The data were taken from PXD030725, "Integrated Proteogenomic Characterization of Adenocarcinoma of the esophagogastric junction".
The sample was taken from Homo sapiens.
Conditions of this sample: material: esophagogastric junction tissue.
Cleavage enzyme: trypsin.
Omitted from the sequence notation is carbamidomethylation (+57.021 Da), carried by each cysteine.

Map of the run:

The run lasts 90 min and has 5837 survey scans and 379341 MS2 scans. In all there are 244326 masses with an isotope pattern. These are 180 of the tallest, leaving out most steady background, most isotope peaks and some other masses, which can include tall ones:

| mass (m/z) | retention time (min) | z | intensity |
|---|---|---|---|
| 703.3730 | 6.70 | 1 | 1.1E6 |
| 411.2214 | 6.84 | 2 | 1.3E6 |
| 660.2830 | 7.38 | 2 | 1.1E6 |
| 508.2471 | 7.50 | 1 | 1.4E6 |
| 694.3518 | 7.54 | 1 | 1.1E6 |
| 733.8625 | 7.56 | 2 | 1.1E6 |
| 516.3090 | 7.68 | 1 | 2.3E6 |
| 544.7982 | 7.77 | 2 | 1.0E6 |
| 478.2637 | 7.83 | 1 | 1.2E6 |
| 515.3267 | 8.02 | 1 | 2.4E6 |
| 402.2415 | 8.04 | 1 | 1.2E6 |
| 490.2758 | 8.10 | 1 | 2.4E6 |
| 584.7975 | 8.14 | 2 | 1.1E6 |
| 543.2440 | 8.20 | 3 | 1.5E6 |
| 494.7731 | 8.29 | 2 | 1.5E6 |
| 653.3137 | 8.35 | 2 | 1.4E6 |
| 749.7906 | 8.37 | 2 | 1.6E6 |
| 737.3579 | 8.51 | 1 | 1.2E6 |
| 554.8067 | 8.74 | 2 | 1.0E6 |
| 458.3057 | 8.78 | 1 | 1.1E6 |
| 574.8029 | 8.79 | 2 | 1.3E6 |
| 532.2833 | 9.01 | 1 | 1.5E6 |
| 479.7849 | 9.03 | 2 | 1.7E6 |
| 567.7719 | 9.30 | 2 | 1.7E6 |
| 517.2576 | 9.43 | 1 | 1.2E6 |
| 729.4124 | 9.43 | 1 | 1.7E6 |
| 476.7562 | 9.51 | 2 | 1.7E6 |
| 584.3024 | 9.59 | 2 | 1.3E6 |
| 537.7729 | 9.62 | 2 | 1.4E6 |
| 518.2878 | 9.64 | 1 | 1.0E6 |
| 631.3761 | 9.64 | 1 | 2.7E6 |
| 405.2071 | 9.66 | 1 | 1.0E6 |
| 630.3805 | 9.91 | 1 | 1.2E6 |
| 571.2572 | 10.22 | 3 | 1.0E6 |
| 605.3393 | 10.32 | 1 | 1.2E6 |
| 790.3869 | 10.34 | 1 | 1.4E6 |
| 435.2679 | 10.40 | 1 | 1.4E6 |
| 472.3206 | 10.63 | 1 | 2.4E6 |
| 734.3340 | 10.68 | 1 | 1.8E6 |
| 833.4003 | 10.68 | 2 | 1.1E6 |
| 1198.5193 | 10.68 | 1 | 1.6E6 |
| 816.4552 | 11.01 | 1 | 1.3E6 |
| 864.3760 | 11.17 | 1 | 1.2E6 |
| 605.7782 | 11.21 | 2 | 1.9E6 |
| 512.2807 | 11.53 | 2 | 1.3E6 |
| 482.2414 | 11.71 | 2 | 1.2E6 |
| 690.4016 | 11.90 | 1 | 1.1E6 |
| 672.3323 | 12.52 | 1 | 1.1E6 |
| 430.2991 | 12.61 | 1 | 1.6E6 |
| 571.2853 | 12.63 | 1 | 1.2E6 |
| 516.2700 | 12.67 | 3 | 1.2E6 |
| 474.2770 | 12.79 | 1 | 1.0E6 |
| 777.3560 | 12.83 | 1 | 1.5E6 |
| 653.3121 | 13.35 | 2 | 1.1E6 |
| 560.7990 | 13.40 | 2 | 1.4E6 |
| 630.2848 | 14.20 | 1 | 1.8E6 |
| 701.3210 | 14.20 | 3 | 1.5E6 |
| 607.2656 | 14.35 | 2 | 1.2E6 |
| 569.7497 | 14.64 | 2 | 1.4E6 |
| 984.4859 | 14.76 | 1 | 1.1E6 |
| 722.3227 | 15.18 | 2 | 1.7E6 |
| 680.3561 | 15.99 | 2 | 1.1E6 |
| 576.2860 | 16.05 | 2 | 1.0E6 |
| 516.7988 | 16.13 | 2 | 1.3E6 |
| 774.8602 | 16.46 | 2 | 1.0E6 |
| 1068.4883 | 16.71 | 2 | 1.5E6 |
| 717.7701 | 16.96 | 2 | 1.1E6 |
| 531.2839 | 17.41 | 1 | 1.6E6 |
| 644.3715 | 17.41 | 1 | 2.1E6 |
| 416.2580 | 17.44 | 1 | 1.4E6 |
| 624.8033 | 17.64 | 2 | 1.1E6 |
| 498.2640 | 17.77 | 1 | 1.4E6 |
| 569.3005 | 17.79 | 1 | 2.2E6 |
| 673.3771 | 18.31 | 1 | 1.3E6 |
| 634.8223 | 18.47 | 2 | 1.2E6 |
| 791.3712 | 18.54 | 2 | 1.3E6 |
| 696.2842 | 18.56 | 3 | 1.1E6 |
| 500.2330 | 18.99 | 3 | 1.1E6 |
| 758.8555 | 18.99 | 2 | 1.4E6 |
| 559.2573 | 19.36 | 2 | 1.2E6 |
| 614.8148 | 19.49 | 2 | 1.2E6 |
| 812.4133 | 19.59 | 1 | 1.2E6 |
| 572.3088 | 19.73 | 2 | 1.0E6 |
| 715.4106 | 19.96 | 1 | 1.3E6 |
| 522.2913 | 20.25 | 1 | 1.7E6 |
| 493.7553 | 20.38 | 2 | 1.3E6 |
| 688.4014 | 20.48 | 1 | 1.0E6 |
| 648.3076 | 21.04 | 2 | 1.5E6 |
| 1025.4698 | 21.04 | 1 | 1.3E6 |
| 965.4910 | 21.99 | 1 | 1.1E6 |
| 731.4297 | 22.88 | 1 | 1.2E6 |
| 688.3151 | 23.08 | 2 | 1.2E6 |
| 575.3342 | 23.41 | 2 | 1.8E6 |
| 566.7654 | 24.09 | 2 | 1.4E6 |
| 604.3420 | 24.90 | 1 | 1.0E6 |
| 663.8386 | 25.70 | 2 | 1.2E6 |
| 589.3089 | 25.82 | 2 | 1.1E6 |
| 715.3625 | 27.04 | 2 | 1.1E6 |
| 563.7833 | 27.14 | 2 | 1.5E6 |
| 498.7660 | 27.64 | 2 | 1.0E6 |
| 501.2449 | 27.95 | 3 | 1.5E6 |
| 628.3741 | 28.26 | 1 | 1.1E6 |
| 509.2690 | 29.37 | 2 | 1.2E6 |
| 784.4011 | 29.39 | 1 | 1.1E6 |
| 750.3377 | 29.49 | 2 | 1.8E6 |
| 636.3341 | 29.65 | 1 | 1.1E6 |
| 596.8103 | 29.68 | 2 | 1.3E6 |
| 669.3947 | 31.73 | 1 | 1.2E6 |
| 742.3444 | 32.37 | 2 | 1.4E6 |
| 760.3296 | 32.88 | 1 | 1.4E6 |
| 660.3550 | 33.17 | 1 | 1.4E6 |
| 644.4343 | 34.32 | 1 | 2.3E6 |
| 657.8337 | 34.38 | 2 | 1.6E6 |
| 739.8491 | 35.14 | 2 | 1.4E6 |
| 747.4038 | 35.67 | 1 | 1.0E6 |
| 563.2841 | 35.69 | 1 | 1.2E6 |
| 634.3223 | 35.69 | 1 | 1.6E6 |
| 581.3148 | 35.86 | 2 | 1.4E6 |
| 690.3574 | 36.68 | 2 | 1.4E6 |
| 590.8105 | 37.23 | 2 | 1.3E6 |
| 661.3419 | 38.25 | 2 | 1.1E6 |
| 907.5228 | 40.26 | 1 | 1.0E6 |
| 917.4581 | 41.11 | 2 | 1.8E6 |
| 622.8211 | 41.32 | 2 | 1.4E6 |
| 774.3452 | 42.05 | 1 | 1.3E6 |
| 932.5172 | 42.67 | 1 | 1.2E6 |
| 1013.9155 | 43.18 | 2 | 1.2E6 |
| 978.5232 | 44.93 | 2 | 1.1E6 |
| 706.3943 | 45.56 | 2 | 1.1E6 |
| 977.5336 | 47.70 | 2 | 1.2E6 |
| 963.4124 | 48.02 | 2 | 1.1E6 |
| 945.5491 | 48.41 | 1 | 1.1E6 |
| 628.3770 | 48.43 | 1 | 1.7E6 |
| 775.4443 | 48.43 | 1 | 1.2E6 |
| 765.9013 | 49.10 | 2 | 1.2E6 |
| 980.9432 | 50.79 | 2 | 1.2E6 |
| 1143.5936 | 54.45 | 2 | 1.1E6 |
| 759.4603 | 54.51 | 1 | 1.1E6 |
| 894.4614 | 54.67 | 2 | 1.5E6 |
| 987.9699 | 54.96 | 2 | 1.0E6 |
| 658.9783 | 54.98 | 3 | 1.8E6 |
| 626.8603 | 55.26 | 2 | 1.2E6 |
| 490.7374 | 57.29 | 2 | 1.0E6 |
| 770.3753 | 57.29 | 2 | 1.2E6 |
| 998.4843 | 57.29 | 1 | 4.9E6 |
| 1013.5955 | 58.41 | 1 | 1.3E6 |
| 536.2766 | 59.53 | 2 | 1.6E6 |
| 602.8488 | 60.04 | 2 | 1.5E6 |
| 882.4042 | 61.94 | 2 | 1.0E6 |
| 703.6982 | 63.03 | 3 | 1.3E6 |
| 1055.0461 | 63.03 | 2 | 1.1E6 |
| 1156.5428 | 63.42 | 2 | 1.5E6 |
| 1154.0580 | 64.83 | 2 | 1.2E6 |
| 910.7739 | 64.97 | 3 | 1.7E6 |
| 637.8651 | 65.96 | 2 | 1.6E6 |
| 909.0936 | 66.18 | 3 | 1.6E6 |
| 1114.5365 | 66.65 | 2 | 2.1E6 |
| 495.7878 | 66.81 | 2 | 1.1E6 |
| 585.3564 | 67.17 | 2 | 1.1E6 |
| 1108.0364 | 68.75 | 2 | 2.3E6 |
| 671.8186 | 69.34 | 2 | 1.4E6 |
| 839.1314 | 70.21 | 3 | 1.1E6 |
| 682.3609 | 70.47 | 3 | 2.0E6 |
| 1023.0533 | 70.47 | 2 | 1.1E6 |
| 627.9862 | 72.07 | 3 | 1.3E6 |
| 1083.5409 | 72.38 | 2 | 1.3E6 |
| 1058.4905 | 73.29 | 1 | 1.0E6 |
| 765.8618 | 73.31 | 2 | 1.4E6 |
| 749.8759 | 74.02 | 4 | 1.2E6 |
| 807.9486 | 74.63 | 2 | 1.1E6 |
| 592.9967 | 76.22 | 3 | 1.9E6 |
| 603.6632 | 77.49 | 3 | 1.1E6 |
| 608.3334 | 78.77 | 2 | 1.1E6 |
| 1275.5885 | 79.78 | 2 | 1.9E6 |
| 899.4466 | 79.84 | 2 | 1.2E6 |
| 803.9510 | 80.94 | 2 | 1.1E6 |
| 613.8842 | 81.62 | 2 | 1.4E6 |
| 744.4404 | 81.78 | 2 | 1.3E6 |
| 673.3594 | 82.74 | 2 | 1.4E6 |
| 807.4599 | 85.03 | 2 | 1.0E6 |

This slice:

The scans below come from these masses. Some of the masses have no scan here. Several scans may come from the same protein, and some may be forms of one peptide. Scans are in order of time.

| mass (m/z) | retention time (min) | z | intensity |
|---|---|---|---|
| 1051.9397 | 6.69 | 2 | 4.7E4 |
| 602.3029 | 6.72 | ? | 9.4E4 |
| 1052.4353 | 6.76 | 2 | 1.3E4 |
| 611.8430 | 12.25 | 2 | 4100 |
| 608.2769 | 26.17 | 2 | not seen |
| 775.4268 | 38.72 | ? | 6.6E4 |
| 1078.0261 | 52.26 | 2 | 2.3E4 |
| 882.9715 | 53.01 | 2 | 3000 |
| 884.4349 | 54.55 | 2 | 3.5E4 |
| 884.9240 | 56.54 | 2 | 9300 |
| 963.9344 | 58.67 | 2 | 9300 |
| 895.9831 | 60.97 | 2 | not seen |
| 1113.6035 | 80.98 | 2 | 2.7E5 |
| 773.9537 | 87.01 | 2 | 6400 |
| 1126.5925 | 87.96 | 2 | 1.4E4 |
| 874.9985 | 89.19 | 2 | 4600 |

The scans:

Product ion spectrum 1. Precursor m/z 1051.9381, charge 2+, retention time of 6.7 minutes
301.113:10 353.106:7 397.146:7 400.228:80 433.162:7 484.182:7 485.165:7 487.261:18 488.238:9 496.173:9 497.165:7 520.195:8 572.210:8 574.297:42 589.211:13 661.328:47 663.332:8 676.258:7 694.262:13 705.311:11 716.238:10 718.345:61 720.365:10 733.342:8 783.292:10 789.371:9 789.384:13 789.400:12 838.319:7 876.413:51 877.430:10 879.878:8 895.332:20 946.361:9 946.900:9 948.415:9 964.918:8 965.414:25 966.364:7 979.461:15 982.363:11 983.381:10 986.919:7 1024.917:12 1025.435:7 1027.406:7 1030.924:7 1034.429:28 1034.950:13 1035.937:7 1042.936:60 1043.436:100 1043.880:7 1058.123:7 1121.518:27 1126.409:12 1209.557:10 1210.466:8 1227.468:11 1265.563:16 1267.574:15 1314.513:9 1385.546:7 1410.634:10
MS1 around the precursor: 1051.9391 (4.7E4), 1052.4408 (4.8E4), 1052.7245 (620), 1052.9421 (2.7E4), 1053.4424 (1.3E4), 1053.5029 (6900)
Interpretation: SSGNSSSSGSGSGSTSAGSSSPGAR (0.99)
Protein: Aspartyl/asparaginyl beta-hydroxylase (ASPH, Q12797)
Fragment matches:
400.228 y4
433.162 b5
487.261 y5
520.195 b6
574.297 y6
589.211 b7-H2O
661.328 y7
676.258 b8-H2O
694.262 b8
705.311 y17^2
718.345 y8
789.384 y9
838.319 b10
876.413 y10
895.332 b11
964.918 y23^2
982.363 b12
1042.936 prec-H2O^2
1043.436 prec-NH3^2
1121.518 y13
1126.409 b14
1210.466 b15-NH3
1227.468 b15
1265.563 y15
1314.513 b16
1385.546 b17

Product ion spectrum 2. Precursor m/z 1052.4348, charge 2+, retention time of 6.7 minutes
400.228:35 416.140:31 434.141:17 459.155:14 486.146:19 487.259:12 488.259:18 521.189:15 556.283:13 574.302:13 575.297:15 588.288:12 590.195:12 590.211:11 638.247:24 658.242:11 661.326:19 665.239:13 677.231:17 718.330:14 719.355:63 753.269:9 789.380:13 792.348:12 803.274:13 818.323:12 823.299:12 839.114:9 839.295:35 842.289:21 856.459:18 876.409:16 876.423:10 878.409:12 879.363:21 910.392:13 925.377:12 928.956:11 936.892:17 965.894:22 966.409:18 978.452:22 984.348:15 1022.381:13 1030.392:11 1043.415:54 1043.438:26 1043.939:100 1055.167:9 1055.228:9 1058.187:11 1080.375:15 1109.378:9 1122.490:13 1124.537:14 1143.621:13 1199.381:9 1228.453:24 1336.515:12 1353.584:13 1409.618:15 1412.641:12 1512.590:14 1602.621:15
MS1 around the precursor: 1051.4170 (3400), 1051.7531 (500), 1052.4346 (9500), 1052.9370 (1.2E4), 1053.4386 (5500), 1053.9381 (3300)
Relative to scan 1, the neutral mass is about 0.99 Da heavier. Recurring here: that scan's y4, y5, y6, y7, y9 and y10. Moved by the same mass: that scan's b6 to 521.189, b10 to 839.295, b15 to 1228.453.
Interpretation: SSGN[+0.9840]SSSSGSGSGSTSAGSSSPGAR (0.80); or another sequence or form (0.20)
Protein: Aspartyl/asparaginyl beta-hydroxylase (ASPH, Q12797), if the peptide is right
Fragment matches:
400.228 y4
416.140 b5-H2O
487.259 y5
521.189 b6
556.283 y6-H2O
574.302 y6
590.211 b7-H2O
661.326 y7
677.231 b8-H2O
789.380 y9
792.348 y19^2
839.295 b10
876.423 y10
879.363 y21^2
936.892 y22^2
1022.381 b13-H2O
1043.438 prec-H2O^2
1043.939 prec-NH3^2
1109.378 b14-H2O
1228.453 b15
1409.618 y17
1512.590 b19-H2O

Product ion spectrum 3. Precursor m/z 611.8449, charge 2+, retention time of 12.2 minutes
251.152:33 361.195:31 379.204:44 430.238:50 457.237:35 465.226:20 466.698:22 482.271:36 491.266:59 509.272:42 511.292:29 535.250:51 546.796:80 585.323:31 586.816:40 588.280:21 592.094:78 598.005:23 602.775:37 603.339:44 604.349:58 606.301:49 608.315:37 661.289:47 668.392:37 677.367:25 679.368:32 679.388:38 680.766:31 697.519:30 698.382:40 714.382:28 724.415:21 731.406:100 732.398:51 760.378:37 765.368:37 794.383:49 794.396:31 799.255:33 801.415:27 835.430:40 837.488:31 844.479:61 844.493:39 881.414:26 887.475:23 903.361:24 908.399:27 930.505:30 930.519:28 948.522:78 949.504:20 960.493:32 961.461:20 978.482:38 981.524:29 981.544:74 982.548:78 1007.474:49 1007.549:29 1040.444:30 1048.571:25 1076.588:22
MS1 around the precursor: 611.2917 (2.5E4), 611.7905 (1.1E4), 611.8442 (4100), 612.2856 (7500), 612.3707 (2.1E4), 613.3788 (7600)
Interpretation: LQHLQGSALQK (0.99)
Protein: Coiled-coil domain-containing protein 22 (CCDC22, O60826)
Fragment matches:
361.195 b3-H2O
379.204 b3
482.271 y9-H2O^2
546.796 y10-NH3^2
603.339 y6
677.367 b6
714.382 y7-NH3
731.406 y7
835.430 b8
844.493 y8
930.519 b9-H2O
948.522 b9
981.544 y9
982.548 y9 isotope
1076.588 b10

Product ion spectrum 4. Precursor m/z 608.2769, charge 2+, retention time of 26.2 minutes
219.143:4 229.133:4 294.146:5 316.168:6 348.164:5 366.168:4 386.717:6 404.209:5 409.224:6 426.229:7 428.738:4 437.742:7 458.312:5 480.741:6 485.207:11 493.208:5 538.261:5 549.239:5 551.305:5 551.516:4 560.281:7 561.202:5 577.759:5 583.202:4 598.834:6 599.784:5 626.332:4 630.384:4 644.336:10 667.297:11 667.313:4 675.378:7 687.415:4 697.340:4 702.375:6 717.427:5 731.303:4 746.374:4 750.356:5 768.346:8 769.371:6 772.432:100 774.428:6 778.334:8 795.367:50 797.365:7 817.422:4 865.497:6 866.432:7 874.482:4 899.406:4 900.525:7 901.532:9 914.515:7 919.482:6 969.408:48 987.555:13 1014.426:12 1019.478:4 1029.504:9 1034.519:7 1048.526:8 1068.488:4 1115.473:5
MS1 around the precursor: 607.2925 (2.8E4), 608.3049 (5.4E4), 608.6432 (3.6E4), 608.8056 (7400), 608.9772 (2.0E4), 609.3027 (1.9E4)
Interpretation: unidentified

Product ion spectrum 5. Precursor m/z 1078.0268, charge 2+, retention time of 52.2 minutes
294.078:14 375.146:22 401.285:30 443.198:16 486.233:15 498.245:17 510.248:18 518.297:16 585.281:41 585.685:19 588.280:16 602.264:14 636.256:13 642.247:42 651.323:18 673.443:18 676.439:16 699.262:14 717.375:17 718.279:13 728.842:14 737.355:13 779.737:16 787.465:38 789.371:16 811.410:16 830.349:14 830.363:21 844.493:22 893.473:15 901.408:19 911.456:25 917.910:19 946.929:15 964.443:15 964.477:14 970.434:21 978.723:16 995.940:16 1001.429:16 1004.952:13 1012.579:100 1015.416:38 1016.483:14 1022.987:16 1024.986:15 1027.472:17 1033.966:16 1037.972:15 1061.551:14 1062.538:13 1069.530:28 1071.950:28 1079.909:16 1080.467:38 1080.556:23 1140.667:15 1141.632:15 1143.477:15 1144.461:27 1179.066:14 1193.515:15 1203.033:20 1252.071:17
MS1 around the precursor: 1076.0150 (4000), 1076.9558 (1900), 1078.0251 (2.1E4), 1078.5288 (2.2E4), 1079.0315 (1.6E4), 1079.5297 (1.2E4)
Interpretation: LPTDASEDADQPAGDSAILLR (0.90)
Protein: Coiled-coil domain-containing protein 22 (CCDC22, O60826)
Fragment matches:
401.285 y3
585.281 b6
787.465 y7
844.493 y8
964.443 y19-NH3^2
1012.579 y10
1015.416 b10
1069.530 prec-NH3^2
1143.477 b11

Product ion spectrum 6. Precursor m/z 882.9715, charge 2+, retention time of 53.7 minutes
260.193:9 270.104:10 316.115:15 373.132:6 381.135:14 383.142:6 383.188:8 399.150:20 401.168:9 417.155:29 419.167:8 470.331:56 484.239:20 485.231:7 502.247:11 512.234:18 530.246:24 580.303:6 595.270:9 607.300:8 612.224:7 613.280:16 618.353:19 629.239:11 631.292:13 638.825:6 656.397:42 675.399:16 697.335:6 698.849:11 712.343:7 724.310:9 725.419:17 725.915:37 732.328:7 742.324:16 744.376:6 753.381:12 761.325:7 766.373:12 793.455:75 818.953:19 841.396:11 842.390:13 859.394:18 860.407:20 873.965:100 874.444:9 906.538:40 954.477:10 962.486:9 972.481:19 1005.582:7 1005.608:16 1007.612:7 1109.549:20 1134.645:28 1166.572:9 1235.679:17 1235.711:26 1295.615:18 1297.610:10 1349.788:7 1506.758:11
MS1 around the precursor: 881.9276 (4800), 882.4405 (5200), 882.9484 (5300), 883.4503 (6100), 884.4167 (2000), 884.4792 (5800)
Interpretation: EGETITEVIHGEPIIK (0.99)
Protein: Periostin (POSTN, Q15063)
Fragment matches:
260.193 y2
316.115 b3
399.150 b4-H2O
417.155 b4
470.331 y4
502.247 a5
512.234 b5-H2O
530.246 b5
613.280 b6-H2O
618.353 y11^2
631.292 b6
656.397 y6
725.419 y13^2
742.324 b7-H2O
744.376 b14-H2O^2
753.381 b14^2
793.455 y7
841.396 b8-H2O
859.394 b8
873.965 prec-H2O^2
874.444 prec-NH3^2
906.538 y8
954.477 b9-H2O
972.481 b9
1005.608 y9
1109.549 b10
1134.645 y10
1166.572 b11
1235.711 y11
1295.615 b12

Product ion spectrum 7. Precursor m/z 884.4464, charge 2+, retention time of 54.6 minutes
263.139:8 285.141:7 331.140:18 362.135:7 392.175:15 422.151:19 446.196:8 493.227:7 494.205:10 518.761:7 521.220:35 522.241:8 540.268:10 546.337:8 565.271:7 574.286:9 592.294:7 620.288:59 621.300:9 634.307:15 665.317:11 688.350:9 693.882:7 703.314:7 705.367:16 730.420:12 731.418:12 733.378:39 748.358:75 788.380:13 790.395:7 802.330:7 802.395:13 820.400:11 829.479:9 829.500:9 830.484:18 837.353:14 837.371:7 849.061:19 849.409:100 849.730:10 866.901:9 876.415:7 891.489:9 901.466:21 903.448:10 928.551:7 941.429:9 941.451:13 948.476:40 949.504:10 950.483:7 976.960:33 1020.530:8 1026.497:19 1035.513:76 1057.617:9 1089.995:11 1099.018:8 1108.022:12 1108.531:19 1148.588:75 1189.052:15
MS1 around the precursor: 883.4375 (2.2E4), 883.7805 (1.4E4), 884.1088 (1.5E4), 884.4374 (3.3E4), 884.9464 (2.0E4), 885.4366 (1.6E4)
Interpretation: VYEEVLSVTPNDGFAK (0.99)
Protein: Aspartyl/asparaginyl beta-hydroxylase (ASPH, Q12797)
Fragment matches:
263.139 b2
392.175 b3
422.151 int YEE
493.227 a4
521.220 b4
592.294 a5
620.288 b5
733.378 b6
748.358 y7
802.395 b7-H2O
820.400 b7
849.409 y8
901.466 b8-H2O
948.476 y9
1020.530 b9
1035.513 y10
1148.588 y11

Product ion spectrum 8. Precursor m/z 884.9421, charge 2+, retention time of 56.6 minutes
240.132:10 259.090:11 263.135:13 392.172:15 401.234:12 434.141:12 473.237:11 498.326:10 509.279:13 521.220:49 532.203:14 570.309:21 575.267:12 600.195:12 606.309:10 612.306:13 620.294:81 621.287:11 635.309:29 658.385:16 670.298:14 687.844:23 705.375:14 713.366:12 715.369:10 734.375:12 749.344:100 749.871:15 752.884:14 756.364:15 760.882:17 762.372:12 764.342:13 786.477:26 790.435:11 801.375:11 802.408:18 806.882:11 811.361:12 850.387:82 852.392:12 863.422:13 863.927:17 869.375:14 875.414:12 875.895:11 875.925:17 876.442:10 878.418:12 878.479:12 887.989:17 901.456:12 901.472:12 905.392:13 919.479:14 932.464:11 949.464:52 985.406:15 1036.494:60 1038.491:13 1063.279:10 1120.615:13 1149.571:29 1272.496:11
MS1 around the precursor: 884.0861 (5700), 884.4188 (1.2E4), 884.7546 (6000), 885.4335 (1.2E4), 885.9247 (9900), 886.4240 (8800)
Against scan 7, the neutral mass is about 0.99 Da heavier. Shared peaks include scan 7's b2, b4 and b5. Moved by the same mass: that scan's y7 to 749.344, y8 to 850.387, y9 to 949.464, y10 to 1036.494, y11 to 1149.571.
Interpretation: VYEEVLSVTPN[+0.9840]DGFAK (0.80); or another sequence or form (0.20)
Protein: Aspartyl/asparaginyl beta-hydroxylase (ASPH, Q12797), if the peptide is right
Fragment matches:
259.090 int EE
263.135 b2
521.220 b4
532.203 int PN[+0.9840]DGF
620.294 b5
715.369 b6-H2O
749.344 y7
802.408 b7-H2O
850.387 y8
875.925 prec-H2O^2
901.472 b8-H2O
919.479 b8
949.464 y9
1036.494 y10
1149.571 y11

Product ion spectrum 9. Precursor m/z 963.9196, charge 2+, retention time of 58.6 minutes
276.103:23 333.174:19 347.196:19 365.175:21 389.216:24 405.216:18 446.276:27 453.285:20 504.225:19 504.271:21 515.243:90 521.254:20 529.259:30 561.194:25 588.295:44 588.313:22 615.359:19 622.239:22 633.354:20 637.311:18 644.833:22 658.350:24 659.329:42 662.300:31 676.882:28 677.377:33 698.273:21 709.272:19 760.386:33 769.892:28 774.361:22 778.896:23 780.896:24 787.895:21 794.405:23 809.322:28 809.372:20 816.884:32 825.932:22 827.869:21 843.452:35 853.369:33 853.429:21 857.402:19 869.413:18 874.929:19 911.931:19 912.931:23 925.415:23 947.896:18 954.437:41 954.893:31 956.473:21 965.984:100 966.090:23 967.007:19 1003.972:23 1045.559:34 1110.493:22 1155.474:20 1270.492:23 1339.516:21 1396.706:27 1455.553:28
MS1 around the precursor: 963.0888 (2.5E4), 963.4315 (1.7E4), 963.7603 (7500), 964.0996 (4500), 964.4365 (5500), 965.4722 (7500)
Interpretation: [+26.0157]-LGIYDADGDGDFDVDDAK (0.40); or another sequence or form (0.60)
Protein: Aspartyl/asparaginyl beta-hydroxylase (ASPH, Q12797), if the peptide is right
Fragment matches:
333.174 y3
529.259 y5-H2O
588.295 b5
659.329 b6
662.300 y6
774.361 b7
809.322 y15^2
809.372 y7
954.893 prec-H2O^2
1339.516 y13

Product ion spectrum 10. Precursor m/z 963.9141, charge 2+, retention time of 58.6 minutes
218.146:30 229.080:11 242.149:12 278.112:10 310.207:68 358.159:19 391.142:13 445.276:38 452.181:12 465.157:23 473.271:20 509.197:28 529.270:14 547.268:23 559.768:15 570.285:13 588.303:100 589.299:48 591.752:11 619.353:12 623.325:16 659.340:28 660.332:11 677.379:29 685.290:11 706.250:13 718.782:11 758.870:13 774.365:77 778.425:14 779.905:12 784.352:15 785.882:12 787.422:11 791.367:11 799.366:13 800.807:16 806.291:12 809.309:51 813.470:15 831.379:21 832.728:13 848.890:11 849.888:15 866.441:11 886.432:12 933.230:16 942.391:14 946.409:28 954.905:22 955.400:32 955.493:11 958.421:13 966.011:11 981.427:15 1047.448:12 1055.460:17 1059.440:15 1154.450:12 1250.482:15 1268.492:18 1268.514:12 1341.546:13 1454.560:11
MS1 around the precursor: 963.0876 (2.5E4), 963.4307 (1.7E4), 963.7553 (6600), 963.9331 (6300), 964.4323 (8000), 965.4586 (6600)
Interpretation: [+26.0157]-LGIYDADGDGDFDVDDAK (0.90)
Protein: Aspartyl/asparaginyl beta-hydroxylase (ASPH, Q12797)
Fragment matches:
218.146 y2
310.207 b3
445.276 a4
465.157 int YDAD
473.271 b4
529.270 y5-H2O
547.268 y5
570.285 b5-H2O
588.303 b5
659.340 b6
718.782 y14-H2O^2
774.365 b7
791.367 y7-H2O
800.807 y15-NH3^2
809.309 y15^2
831.379 b8
946.409 b9
954.905 prec-H2O^2
955.400 prec-NH3^2
981.427 y9
1250.482 y12-H2O
1268.492 y12
1454.560 y14

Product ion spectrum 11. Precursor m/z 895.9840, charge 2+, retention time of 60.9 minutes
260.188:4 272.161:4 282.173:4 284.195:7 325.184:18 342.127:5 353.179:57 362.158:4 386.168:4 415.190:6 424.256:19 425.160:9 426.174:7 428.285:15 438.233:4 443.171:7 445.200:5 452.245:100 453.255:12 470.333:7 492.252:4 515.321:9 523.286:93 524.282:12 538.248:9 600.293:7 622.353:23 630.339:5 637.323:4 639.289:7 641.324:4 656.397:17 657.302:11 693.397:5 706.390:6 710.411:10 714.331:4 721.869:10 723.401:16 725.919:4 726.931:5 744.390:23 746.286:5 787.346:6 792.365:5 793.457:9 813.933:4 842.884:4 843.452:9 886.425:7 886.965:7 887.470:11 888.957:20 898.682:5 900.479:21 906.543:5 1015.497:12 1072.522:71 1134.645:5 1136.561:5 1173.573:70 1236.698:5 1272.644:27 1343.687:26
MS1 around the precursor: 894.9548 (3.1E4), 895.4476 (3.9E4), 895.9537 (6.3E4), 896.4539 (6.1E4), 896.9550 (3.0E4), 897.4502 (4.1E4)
Interpretation: [+26.0157]-EGETITEVIHGEPIIK (0.35); or another sequence or form (0.65)
Protein: Periostin (POSTN, Q15063), if the peptide is right
Fragment matches:
342.127 b3
425.160 b4-H2O
443.171 b4
470.333 y4
538.248 b5-H2O
639.289 b6-H2O
656.397 y6
657.302 b6
793.457 y7
813.933 b15-H2O^2
886.965 prec-H2O^2
887.470 prec-NH3^2
906.543 y8
1134.645 y10

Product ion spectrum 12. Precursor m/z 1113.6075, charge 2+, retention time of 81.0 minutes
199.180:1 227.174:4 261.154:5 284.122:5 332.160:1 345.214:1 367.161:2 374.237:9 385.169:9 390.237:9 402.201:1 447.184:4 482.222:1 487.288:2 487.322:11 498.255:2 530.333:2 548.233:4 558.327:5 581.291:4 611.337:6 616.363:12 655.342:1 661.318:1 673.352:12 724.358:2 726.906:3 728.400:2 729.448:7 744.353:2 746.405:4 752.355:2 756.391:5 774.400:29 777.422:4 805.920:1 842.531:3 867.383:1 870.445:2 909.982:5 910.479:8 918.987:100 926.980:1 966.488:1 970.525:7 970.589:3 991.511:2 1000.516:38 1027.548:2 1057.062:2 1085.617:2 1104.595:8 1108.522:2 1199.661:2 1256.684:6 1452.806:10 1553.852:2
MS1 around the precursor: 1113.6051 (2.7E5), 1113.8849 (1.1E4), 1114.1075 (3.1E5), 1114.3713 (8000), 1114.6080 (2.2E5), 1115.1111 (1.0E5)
Interpretation: LLYPADTPVGNDQLLEILNK (0.99)
Protein: Periostin (POSTN, Q15063)
Fragment matches:
199.180 a2
227.174 b2
261.154 y2
284.122 int PAD
332.160 int YPA
374.237 y3
385.169 int PADT
390.237 b3
447.184 int YPAD
482.222 int PADTP
487.288 b4
487.322 y4
530.333 a5
558.327 b5
581.291 int PADTPV
616.363 y5
655.342 b6-H2O
673.352 b6
726.906 y13^2
729.448 y6
746.405 a7
756.391 b7-H2O
774.400 b7
777.422 y14^2
842.531 y7
870.445 y16^2
909.982 y17-H2O^2
910.479 y17-NH3^2
918.987 y17^2
970.525 b9
970.589 y8
991.511 y18-H2O^2
1000.516 y18^2
1027.548 b10
1057.062 y19^2
1085.617 y9
1104.595 prec-H2O^2
1199.661 y10
1256.684 y11
1452.806 y13
1553.852 y14

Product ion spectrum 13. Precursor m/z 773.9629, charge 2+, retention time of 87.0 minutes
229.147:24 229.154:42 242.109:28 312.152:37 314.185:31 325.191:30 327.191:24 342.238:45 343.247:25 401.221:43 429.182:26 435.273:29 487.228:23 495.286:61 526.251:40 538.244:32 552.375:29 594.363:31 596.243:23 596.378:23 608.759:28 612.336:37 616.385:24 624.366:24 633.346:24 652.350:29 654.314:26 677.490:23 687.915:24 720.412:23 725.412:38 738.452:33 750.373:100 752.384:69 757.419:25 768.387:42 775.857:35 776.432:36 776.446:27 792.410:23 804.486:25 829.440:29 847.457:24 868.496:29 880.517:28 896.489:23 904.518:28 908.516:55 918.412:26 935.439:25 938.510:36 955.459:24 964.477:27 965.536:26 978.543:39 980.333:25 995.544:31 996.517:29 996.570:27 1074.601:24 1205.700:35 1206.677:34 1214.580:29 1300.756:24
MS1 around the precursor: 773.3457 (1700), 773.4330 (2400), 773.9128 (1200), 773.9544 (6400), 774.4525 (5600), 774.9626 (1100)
Interpretation: VINPAVGSGLSPLLPL (0.90)
Protein: Coiled-coil domain-containing protein 22 (CCDC22, O60826)
Fragment matches:
229.154 y2
342.238 y3
495.286 b5
552.375 y5
594.363 b6
720.412 b8-H2O
908.516 b10
978.543 b11-NH3
995.544 b11
1074.601 b12-H2O
1205.700 b13
1300.756 b14-H2O

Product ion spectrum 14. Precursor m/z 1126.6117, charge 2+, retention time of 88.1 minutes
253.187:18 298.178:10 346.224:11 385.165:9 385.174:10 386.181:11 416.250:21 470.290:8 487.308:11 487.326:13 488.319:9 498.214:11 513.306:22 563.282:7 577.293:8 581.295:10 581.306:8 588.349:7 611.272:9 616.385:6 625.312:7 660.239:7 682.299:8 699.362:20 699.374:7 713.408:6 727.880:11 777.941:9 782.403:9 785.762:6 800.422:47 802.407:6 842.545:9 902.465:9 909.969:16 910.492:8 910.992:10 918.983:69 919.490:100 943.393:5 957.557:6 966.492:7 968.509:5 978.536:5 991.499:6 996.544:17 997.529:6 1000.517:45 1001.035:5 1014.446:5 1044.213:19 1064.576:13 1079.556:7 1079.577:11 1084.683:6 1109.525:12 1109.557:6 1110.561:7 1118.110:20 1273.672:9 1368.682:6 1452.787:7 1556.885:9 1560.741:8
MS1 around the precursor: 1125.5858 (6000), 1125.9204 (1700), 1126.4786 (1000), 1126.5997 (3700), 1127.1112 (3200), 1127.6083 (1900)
Interpretation: [+26.0157]-LLYPADTPVGNDQLLEILNK (0.40); or another sequence or form (0.60)
Protein: Periostin (POSTN, Q15063), if the peptide is right
Fragment matches:
253.187 b2
298.178 int TPV
385.174 int PADT
416.250 b3
470.290 y4-NH3
487.326 y4
513.306 b4
581.295 int PADTPV
699.374 b6
782.403 b7-H2O
800.422 b7
842.545 y7
909.969 y17-H2O^2
910.492 y17-NH3^2
910.992 y17-NH3^2 isotope
918.983 y17^2
919.490 y17^2 isotope
978.536 b9-H2O
991.499 y18-H2O^2
996.544 b9
1000.517 y18^2
1118.110 prec-NH3^2
1452.787 y13

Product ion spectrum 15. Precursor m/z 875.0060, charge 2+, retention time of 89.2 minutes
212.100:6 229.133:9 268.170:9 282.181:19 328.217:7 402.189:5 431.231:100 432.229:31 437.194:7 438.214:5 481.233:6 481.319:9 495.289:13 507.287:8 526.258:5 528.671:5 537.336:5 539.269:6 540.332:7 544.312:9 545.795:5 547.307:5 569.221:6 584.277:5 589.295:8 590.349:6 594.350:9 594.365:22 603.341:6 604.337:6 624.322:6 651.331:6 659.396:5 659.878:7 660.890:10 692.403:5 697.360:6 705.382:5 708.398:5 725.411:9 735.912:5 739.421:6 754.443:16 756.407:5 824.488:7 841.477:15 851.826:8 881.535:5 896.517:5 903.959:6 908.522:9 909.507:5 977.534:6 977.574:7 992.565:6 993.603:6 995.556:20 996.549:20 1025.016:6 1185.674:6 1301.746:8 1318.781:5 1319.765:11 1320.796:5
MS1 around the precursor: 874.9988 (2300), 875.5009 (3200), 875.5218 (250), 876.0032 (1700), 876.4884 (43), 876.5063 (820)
Against scan 13, the neutral mass is about 202.09 Da heavier. Shared peaks include scan 13's b5, b6, b10 and b11. Shifted by that mass: that scan's y2 to 431.231 (y4 here), y3 to 544.312 (y5 here).
Interpretation: VINPAVGSGLSPLLPLAM (0.90)
Protein: Coiled-coil domain-containing protein 22 (CCDC22, O60826)
Fragment matches:
282.181 int PLA
431.231 y4
495.289 b5
544.312 y5
594.365 b6
754.443 y7
841.477 y8
908.522 b10
977.534 b11-H2O
995.556 b11
1301.746 b14-NH3
1318.781 b14

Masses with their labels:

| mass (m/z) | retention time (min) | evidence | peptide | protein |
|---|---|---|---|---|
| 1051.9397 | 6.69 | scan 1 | SSGNSSSSGSGSGSTSAGSSSPGAR | ASPH |
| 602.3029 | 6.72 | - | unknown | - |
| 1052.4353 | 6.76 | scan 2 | SSGN[+0.9840]SSSSGSGSGSTSAGSSSPGAR (uncertain) | ASPH, if the peptide is right |
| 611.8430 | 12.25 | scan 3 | LQHLQGSALQK | CCDC22 |
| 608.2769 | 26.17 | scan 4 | unknown | - |
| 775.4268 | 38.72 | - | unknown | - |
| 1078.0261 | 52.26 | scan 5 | LPTDASEDADQPAGDSAILLR | CCDC22 |
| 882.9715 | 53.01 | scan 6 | EGETITEVIHGEPIIK | POSTN |
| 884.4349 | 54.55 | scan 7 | VYEEVLSVTPNDGFAK | ASPH |
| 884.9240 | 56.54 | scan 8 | VYEEVLSVTPN[+0.9840]DGFAK (uncertain) | ASPH, if the peptide is right |
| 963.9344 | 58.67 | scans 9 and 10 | [+26.0157]-LGIYDADGDGDFDVDDAK | ASPH |
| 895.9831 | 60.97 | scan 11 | [+26.0157]-EGETITEVIHGEPIIK (only a guess) | POSTN, if the peptide is right |
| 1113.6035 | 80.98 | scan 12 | LLYPADTPVGNDQLLEILNK | POSTN |
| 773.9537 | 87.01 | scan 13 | VINPAVGSGLSPLLPL | CCDC22 |
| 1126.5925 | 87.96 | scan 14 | [+26.0157]-LLYPADTPVGNDQLLEILNK (only a guess) | POSTN, if the peptide is right |
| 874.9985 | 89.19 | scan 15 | VINPAVGSGLSPLLPLAM | CCDC22 |

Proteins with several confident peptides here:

- Scans 1, 7 and 10: 3 peptides of Aspartyl/asparaginyl beta-hydroxylase (ASPH, Q12797). These scans cover residues 9-33, 87-104 and 476-491 of its 758 residues. Scans 2, 8 and 9 may belong here too.
- Scans 3, 5, 13 and 15: 4 peptides of Coiled-coil domain-containing protein 22 (CCDC22, O60826). These scans cover residues 44-61, 108-128 and 152-162 of its 627 residues.
- Scans 6 and 12: 2 peptides of Periostin (POSTN, Q15063). These scans cover residues 627-646 and 716-731 of its 836 residues. Scans 11 and 14 may belong here too.